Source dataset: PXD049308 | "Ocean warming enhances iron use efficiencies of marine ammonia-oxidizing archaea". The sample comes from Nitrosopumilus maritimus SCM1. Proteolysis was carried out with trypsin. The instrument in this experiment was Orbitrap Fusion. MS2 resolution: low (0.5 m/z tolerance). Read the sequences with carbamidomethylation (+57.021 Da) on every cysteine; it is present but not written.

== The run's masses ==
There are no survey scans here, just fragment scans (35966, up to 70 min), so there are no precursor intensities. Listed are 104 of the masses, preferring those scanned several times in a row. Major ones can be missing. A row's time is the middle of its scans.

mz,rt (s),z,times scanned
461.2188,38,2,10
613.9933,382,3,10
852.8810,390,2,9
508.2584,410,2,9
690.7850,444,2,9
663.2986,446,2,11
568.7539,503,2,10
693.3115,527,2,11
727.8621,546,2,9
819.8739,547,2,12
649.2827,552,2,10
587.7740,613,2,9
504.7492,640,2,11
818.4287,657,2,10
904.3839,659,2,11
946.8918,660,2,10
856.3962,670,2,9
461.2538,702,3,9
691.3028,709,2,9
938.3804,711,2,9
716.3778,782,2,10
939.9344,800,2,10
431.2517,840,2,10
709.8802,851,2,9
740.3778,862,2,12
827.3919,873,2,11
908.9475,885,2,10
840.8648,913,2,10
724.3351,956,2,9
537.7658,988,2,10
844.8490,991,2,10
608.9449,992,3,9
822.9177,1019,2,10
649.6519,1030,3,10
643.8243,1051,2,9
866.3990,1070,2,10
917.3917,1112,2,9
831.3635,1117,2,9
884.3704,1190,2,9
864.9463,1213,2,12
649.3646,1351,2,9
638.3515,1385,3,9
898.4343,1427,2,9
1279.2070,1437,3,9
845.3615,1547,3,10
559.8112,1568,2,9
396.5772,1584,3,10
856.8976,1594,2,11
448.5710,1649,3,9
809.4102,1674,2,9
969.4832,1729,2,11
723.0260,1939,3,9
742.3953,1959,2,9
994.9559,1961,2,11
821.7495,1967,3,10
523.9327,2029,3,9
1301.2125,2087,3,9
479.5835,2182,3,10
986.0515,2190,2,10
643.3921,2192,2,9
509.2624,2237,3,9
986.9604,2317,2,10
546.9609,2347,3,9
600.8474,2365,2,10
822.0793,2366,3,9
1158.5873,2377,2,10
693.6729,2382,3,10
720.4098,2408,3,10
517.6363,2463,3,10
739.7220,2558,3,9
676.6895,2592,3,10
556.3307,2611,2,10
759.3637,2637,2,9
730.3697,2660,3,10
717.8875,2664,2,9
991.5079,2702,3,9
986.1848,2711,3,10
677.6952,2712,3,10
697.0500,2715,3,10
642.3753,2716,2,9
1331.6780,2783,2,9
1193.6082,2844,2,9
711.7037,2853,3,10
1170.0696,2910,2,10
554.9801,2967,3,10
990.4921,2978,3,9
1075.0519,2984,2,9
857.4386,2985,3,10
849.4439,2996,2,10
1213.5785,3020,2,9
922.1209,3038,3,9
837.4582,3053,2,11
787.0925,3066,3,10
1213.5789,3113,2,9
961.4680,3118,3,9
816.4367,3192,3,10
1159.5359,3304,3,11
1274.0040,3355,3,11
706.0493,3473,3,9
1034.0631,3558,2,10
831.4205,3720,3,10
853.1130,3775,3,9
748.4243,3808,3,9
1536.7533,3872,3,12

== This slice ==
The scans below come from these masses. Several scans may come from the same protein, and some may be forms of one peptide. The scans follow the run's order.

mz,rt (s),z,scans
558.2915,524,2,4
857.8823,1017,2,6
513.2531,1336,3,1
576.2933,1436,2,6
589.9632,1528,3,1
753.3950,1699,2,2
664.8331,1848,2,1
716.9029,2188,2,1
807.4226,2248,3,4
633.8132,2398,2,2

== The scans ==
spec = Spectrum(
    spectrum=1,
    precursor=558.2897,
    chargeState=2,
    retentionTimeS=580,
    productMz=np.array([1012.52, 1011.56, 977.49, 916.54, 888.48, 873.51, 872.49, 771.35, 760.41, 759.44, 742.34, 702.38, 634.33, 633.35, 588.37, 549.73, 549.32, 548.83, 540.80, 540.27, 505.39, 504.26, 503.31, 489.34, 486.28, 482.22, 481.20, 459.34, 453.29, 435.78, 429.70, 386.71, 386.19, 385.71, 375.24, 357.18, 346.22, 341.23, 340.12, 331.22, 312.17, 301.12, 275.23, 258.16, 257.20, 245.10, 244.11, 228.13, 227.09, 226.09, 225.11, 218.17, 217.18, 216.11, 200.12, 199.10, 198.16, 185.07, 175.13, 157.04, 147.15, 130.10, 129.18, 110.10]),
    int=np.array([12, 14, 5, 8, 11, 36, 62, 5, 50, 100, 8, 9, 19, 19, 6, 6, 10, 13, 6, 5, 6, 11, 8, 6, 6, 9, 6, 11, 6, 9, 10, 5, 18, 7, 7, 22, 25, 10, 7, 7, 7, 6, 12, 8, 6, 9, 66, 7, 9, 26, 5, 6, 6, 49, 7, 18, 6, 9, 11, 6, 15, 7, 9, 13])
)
Best hit: NEIGNEIAQK (prob. 99%)
Identified fragments:
129.18 → y(1)-H2O
147.15 → y(1)
216.11 → a(2)
226.09 → b(2)-H2O
244.11 → b(2)
257.20 → y(2)-H2O
258.16 → y(2)-NH3
275.23 → y(2)
340.12 → b(3)-NH3
346.22 → y(3)
357.18 → b(3)
386.19 → a(4)
459.34 → y(4)
549.32 → precursor-H2O++
588.37 → y(5)
702.38 → y(6)
742.34 → y(7)-NH3 or a(7)
759.44 → y(7)
760.41 → y(7) iso1
872.49 → y(8)
873.51 → y(8) iso1

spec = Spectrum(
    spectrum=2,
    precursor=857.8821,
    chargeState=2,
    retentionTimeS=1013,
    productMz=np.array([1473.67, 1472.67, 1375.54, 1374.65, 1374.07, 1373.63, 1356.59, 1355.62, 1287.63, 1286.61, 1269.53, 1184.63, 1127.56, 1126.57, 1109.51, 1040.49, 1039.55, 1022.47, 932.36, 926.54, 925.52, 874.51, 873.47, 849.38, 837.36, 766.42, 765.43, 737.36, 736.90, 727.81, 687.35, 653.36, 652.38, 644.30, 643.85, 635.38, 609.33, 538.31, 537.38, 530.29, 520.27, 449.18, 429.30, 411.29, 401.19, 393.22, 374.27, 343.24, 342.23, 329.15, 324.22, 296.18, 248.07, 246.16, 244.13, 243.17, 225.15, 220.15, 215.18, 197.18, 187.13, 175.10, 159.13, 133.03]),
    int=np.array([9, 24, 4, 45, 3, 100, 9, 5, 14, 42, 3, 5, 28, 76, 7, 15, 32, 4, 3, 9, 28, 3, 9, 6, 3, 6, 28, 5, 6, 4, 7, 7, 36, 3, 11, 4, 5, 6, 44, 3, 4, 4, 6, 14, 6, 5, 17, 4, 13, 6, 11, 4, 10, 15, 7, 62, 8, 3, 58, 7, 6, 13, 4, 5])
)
Best hit: EIVSCSNCLDYQAR (prob. 99%)
Identified fragments:
175.10 → y(1)
215.18 → a(2)
225.15 → b(2)-H2O
243.17 → b(2)
246.16 → y(2)
324.22 → b(3)-H2O
342.23 → b(3)
374.27 → y(3)
411.29 → b(4)-H2O
429.30 → b(4)
537.38 → y(4)
538.31 → y(4) iso1
635.38 → y(5)-NH3
643.85 → y(10)++
652.38 → y(5)
653.36 → y(5) iso1
687.35 → y(11)++
736.90 → y(12)++
765.43 → y(6)
766.42 → y(6) iso1
925.52 → y(7)
926.54 → y(7) iso1
932.36 → b(8)-H2O
1022.47 → y(8)-NH3
1039.55 → y(8)
1040.49 → y(8) iso1
1109.51 → y(9)-NH3
1126.57 → y(9)
1127.56 → y(9) iso1
1269.53 → y(10)-NH3
1286.61 → y(10)
1287.63 → y(10) iso1
1355.62 → y(11)-H2O
1356.59 → y(11)-NH3
1373.63 → y(11)
1472.67 → y(12)
1473.67 → y(12) iso1

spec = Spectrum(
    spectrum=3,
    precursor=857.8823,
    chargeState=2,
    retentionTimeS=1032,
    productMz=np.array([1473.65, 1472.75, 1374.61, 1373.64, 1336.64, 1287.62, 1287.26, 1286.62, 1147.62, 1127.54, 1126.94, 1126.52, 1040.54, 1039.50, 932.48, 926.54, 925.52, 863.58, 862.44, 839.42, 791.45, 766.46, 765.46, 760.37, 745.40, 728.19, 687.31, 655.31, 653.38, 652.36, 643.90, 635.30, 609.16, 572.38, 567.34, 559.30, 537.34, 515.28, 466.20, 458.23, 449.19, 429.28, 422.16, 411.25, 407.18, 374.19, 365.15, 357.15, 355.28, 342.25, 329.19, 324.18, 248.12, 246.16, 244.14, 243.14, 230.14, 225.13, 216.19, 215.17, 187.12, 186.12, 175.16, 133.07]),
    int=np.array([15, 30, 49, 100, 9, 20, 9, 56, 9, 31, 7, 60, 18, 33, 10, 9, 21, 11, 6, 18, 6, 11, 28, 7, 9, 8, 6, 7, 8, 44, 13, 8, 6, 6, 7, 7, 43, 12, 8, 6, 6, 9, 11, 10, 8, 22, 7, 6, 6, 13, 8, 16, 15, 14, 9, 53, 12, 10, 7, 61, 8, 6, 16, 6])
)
Same precursor as scan 2 and at about the same time. The peaks in common include that scan's y(7), y(8), y(9), y(10), y(10)++, y(11), y(11)++ and y(12).
Best hit: EIVSCSNCLDYQAR (prob. 99%)
Identified fragments:
175.16 → y(1)
215.17 → a(2)
225.13 → b(2)-H2O
243.14 → b(2)
246.16 → y(2)
324.18 → b(3)-H2O
342.25 → b(3)
357.15 → y(3)-NH3
374.19 → y(3)
411.25 → b(4)-H2O
429.28 → b(4)
537.34 → y(4)
572.38 → b(5)-NH3
635.30 → y(5)-NH3
643.90 → y(10)++
652.36 → y(5)
653.38 → y(5) iso1
687.31 → y(11)++
765.46 → y(6)
766.46 → y(6) iso1
925.52 → y(7)
926.54 → y(7) iso1
932.48 → b(8)-H2O
1039.50 → y(8)
1040.54 → y(8) iso1
1126.52 → y(9)
1286.62 → y(10)
1373.64 → y(11)
1374.61 → y(11) iso1
1472.75 → y(12)
1473.65 → y(12) iso1

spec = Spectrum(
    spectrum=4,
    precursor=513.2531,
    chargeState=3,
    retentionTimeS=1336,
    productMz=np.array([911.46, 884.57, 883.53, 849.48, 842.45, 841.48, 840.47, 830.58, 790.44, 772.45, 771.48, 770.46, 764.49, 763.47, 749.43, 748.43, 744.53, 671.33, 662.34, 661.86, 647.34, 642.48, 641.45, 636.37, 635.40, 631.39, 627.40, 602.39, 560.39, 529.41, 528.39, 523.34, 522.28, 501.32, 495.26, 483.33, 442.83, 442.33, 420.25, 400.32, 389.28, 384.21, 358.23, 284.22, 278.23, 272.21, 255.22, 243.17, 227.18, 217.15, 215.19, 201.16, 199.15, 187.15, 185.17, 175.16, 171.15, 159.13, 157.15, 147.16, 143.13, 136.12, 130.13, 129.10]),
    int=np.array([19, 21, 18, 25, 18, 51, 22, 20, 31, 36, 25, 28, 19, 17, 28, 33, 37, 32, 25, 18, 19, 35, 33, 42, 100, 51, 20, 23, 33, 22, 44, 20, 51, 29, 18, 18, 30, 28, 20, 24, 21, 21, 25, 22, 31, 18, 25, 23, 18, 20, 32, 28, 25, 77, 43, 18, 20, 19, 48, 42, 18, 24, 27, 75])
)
Best hit: KAGEDTSTILDEMK (prob. 99%)
Identified fragments:
129.10 → b(3)++ or y(1)-H2O
147.16 → y(1)
278.23 → y(2)
358.23 → a(4)
389.28 → y(3)-H2O
483.33 → b(5)-H2O
501.32 → b(5)
522.28 → y(4)
523.34 → y(4) iso1
602.39 → b(6)
635.40 → y(5)
636.37 → y(5) iso1
641.45 → y(11)++
748.43 → y(6)
790.44 → b(8)
849.48 → y(7)

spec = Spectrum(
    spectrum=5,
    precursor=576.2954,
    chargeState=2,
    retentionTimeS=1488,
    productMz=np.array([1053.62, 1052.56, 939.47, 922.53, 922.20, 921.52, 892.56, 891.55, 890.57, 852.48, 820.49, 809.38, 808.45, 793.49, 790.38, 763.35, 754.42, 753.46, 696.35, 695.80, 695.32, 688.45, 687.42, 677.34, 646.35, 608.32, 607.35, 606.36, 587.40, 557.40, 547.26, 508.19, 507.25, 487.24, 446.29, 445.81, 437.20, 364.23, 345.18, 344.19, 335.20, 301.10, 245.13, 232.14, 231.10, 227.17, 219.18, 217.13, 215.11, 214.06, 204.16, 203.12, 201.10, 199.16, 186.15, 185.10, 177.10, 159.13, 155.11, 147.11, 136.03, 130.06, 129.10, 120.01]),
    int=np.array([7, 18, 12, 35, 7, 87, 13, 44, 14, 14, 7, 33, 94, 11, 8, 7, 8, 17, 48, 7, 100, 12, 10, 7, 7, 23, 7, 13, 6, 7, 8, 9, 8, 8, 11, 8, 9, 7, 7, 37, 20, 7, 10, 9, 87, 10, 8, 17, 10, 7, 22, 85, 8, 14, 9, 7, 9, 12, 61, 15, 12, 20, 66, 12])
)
Best hit: VMLLSTGDMGK (prob. 99%)
Identified fragments:
129.10 → y(1)-H2O
147.11 → y(1)
186.15 → y(2)-H2O
203.12 → a(2)
204.16 → y(2)
231.10 → b(2)
245.13 → y(5)-H2O++
335.20 → y(3)
344.19 → b(3)
507.25 → y(5)
608.32 → y(6)
677.34 → y(7)-H2O
695.32 → y(7)
790.38 → y(8)-H2O
808.45 → y(8)
809.38 → y(8) iso1
921.52 → y(9)
1052.56 → y(10)
1053.62 → y(10) iso1

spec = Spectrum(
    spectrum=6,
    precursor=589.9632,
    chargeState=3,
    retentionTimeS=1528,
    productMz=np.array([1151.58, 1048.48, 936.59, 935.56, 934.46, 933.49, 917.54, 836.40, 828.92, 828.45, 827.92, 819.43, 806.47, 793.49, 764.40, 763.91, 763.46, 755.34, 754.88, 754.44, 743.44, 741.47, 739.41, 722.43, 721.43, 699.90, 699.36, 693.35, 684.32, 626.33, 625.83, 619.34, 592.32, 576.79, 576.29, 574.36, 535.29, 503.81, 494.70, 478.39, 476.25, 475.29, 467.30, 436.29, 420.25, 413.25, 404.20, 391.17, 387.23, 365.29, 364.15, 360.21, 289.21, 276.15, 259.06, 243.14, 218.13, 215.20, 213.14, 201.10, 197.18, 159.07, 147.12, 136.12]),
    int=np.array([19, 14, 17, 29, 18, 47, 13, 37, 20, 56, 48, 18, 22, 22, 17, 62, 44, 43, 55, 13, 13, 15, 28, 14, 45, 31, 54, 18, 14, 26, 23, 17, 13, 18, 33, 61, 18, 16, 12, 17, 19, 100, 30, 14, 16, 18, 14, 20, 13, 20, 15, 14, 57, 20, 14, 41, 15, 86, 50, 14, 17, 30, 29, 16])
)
Best hit: IEQFVYARPEDSWK (prob. 99%)
Identified fragments:
136.12 → imm Y
147.12 → y(1)
159.07 → imm W
215.20 → a(2)
243.14 → b(2)
420.25 → y(3)
494.70 → y(8)++
535.29 → y(4)
576.29 → y(9)++
625.83 → y(10)++
699.36 → y(11)++
763.46 → y(12)++
827.92 → y(13)++
917.54 → y(7)
1151.58 → y(9)

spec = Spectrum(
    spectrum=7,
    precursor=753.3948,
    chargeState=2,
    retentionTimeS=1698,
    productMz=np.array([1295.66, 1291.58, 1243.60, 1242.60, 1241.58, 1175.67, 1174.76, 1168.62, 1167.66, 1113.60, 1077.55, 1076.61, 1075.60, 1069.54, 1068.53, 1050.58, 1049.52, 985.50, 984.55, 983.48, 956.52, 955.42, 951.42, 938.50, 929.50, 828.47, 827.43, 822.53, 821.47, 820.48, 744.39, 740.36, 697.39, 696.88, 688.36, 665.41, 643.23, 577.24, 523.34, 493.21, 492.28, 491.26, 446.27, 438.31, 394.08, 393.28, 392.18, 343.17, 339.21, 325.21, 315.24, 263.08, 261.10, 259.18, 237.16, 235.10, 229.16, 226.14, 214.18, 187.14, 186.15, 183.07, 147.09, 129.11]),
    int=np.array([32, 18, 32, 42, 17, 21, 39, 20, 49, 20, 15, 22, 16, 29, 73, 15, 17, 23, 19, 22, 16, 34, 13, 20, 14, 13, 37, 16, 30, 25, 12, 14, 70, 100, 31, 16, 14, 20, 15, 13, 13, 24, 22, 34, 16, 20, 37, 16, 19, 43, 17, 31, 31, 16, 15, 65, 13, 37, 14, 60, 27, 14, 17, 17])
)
Best hit: IPQVLQSYMGNQK (prob. 99%)
Identified fragments:
129.11 → y(1)-H2O
147.09 → y(1)
183.07 → a(2)
339.21 → b(3)
438.31 → b(4)
446.27 → y(4)
523.34 → a(5)
577.24 → y(5)
696.88 → y(12)++
740.36 → y(6)
744.39 → precursor-H2O++
827.43 → y(7)
828.47 → y(7) iso1
929.50 → b(8)
955.42 → y(8)
956.52 → y(8) iso1
1068.53 → y(9)
1069.54 → y(9) iso1
1167.66 → y(10)
1168.62 → y(10) iso1
1295.66 → y(11)

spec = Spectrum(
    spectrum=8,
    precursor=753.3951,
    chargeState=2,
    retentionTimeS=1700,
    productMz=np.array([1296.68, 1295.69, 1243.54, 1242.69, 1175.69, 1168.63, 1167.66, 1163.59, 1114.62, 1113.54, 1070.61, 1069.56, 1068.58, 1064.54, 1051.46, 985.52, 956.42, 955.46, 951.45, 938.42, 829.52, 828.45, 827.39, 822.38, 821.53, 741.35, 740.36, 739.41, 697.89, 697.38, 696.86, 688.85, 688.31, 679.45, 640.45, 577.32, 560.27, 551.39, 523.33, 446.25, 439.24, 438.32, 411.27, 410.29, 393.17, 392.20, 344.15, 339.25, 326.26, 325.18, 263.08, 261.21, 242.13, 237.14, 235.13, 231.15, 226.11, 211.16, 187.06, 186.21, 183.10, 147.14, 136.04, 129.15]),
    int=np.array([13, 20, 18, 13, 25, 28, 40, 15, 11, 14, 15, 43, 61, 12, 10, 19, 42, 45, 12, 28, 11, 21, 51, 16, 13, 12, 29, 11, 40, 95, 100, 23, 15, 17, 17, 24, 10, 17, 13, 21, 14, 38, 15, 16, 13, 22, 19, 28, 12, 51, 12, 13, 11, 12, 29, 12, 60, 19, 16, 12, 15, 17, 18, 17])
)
Same precursor as scan 7 and at about the same time. Shared peaks include that scan's y(5), y(6), y(7), y(8), y(9), y(10), y(11) and y(12)++.
Best hit: IPQVLQSYMGNQK (prob. 99%)
Identified fragments:
129.15 → y(1)-H2O
136.04 → imm Y
147.14 → y(1)
183.10 → a(2)
211.16 → b(2)
339.25 → b(3)
410.29 → a(4)
438.32 → b(4)
439.24 → b(4) iso1
446.25 → y(4)
523.33 → a(5)
551.39 → b(5)
560.27 → y(5)-NH3
577.32 → y(5)
679.45 → b(6)
696.86 → y(12)++
740.36 → y(6)
741.35 → y(6) iso1
827.39 → y(7)
828.45 → y(7) iso1
938.42 → y(8)-NH3
955.46 → y(8)
1068.58 → y(9)
1069.56 → y(9) iso1
1167.66 → y(10)
1168.63 → y(10) iso1
1295.69 → y(11)
1296.68 → y(11) iso1

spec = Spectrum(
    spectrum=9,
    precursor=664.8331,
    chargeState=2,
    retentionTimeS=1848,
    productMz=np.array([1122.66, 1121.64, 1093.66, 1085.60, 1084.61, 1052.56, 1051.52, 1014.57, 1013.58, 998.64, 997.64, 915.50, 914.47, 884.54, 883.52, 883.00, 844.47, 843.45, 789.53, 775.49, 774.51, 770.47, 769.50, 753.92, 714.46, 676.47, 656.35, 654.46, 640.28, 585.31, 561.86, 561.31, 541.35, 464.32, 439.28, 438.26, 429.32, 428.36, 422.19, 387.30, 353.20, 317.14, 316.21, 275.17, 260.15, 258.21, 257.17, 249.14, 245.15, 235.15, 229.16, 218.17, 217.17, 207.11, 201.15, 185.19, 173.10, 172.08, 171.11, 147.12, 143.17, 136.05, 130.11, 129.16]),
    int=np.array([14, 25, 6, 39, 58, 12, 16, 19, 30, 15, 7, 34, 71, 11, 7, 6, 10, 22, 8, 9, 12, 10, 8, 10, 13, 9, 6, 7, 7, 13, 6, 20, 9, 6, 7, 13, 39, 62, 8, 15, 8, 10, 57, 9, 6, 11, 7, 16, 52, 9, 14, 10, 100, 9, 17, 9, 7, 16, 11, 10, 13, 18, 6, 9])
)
Best hit: MLAVAEEFYQK (prob. 99%)
Identified fragments:
129.16 → y(1)-H2O
136.05 → imm Y
147.12 → y(1)
217.17 → a(2)
245.15 → b(2)
257.17 → y(2)-H2O
258.21 → y(2)-NH3
275.17 → y(2)
316.21 → b(3)
387.30 → a(4)
422.19 → y(6)++
438.26 → y(3)
585.31 → y(4)
714.46 → y(5)
843.45 → y(6)
844.47 → y(6) iso1
914.47 → y(7)
915.50 → y(7) iso1
1013.58 → y(8)
1014.57 → y(8) iso1
1084.61 → y(9)
1085.60 → y(9) iso1

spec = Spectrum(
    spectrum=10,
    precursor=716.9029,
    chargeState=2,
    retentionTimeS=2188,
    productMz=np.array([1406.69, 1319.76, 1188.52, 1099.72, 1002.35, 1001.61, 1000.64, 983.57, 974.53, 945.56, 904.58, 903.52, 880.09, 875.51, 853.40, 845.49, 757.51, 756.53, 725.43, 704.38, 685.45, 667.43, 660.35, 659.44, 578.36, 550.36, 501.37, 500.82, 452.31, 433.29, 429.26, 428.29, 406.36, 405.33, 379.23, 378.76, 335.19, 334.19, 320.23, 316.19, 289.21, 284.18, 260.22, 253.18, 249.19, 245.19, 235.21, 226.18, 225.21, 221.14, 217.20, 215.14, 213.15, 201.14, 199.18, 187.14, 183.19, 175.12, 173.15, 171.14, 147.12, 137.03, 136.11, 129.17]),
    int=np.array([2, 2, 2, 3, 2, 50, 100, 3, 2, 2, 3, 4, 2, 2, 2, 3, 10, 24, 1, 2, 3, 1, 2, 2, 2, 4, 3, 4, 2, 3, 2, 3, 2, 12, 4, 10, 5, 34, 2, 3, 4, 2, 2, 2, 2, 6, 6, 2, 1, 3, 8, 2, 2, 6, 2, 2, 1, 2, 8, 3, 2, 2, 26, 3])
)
Best hit: IGYVPFPGTLNVR (prob. 99%)
Identified fragments:
136.11 → imm Y
171.14 → b(2)
175.12 → y(1)
316.19 → b(3)-H2O
334.19 → b(3)
378.76 → y(7)++
405.33 → a(4)
433.29 → b(4)
452.31 → y(8)++
500.82 → y(9)++
501.37 → y(4)
550.36 → y(10)++
756.53 → y(7)
757.51 → y(7) iso1
903.52 → y(8)
983.57 → y(9)-NH3
1000.64 → y(9)
1001.61 → y(9) iso1
1099.72 → y(10)

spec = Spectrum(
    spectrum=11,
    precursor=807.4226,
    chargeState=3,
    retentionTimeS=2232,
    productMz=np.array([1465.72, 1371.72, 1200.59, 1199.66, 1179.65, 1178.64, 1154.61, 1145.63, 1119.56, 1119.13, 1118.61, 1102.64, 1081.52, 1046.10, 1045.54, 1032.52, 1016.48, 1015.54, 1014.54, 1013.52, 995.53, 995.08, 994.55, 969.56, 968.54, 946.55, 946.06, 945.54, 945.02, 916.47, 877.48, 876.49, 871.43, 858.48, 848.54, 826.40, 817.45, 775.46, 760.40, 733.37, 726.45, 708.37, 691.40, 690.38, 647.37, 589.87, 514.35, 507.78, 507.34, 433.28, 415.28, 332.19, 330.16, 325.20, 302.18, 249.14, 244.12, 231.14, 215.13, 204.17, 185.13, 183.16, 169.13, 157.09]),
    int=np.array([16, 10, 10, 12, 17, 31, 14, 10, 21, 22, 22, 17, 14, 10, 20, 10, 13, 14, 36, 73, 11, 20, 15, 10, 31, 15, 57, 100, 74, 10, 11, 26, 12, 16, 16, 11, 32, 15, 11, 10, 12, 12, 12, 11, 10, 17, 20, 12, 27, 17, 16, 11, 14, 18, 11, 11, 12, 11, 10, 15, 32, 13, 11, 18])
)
Best hit: LAFTVPNLVHESVPVGPDDTANK (prob. 99%)
Identified fragments:
157.09 → a(2)
185.13 → b(2)
244.12 → y(2)-NH3
332.19 → y(3) or b(3)
415.28 → b(4)-H2O or y(4)-H2O
433.28 → y(4) or b(4)
507.34 → y(10)++
514.35 → b(5)-H2O
726.45 → b(7)-NH3
733.37 → y(14)++
760.40 → y(7)
817.45 → y(8)
916.47 → y(9)
945.02 → y(18)++
994.55 → y(19)++ or b(19)++
1013.52 → y(10)
1014.54 → y(10) iso1
1118.61 → y(21)++
1199.66 → y(12)
1200.59 → y(12) iso1
1465.72 → y(14)

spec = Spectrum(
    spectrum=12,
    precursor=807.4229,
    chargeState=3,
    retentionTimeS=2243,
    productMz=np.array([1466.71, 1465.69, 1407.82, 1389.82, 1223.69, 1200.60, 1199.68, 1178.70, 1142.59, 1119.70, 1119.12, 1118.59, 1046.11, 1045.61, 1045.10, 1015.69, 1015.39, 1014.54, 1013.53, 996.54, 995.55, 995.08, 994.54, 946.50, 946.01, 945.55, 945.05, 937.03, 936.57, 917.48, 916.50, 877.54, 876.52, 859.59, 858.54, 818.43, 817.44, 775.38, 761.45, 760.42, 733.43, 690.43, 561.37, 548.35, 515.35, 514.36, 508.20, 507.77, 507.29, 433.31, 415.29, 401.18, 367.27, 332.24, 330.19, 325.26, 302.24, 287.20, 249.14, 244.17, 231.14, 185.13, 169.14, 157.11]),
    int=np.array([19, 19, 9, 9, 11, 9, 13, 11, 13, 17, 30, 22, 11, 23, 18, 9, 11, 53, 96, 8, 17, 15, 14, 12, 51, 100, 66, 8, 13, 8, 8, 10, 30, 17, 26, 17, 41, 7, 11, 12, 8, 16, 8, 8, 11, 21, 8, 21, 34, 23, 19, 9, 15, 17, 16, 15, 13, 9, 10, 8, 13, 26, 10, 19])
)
Same precursor as scan 11 and at about the same time. Shared peaks include that scan's y(9), y(10), y(10)++, y(12), y(14), y(14)++, y(18)++ and y(21)++.
Best hit: LAFTVPNLVHESVPVGPDDTANK (prob. 99%)
Identified fragments:
157.11 → a(2)
185.13 → b(2)
244.17 → y(2)-NH3
332.24 → y(3) or b(3)
415.29 → b(4)-H2O or y(4)-H2O
433.31 → y(4) or b(4)
507.29 → y(10)++
514.36 → b(5)-H2O
548.35 → y(5)
733.43 → y(14)++
760.42 → y(7)
817.44 → y(8)
818.43 → y(8) iso1
916.50 → y(9)
937.03 → b(18)++
945.05 → y(18)++
994.54 → y(19)++ or b(19)++
995.55 → y(10)-H2O
1013.53 → y(10)
1014.54 → y(10) iso1
1045.10 → y(20)++ or b(20)++
1118.59 → y(21)++
1199.68 → y(12)
1200.60 → y(12) iso1
1389.82 → b(13)-H2O
1407.82 → b(13)
1465.69 → y(14)
1466.71 → y(14) iso1

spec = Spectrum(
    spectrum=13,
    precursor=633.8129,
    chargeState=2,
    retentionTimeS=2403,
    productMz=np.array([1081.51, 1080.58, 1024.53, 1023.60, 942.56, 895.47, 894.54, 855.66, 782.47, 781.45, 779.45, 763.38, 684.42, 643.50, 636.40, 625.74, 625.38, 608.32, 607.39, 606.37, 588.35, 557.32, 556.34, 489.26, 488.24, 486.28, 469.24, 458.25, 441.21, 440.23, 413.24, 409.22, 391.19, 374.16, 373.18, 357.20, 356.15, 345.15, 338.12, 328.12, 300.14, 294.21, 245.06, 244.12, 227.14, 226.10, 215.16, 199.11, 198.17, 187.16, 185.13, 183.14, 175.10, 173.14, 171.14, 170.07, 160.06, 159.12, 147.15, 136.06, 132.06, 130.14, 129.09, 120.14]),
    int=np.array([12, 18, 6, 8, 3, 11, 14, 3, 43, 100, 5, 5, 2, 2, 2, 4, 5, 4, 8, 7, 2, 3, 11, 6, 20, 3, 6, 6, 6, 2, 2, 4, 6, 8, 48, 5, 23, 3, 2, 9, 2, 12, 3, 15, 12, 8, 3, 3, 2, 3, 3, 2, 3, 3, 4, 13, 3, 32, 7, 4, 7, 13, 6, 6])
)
Best hit: WGEIPQFDFK (prob. 99%)
Identified fragments:
120.14 → imm F
129.09 → y(1)-H2O
130.14 → y(1)-NH3
147.15 → y(1)
226.10 → b(2)-H2O
227.14 → b(2)-NH3
244.12 → b(2)
294.21 → y(2)
345.15 → a(3)
356.15 → b(3)-NH3
357.20 → b(3)-NH3 iso1
373.18 → b(3)
374.16 → b(3) iso1
409.22 → y(3)
458.25 → a(4)
486.28 → b(4)
556.34 → y(4)
557.32 → y(4) iso1
684.42 → y(5)
763.38 → y(6)-H2O
781.45 → y(6)
782.47 → y(6) iso1
894.54 → y(7)
1023.60 → y(8)
1024.53 → y(8) iso1
1080.58 → y(9)
1081.51 → y(9) iso1

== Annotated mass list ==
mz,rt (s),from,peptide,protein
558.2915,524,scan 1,NEIGNEIAQK,serS
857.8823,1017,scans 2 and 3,EIVSCSNCLDYQAR,serS
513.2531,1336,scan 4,KAGEDTSTILDEMK,serS
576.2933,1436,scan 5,VMLLSTGDMGK,serS
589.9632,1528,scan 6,IEQFVYARPEDSWK,serS
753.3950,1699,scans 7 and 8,IPQVLQSYMGNQK,serS
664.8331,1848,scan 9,MLAVAEEFYQK,serS
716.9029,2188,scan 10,IGYVPFPGTLNVR,Riboflavin kinase (A9A2F8)
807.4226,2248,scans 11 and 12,LAFTVPNLVHESVPVGPDDTANK,serS
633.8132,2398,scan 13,WGEIPQFDFK,serS

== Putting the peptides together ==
- Scans 1, 2, 3, 4, 5, 6, 7, 8, 9, 11, 12 and 13: 9 peptides of Serine--tRNA ligase (serS, A9A4V3). These scans cover residues 52-61, 63-76, 99-121, 126-135, 282-295, 300-310, 317-327, 347-360 and 407-419 of its 421 residues.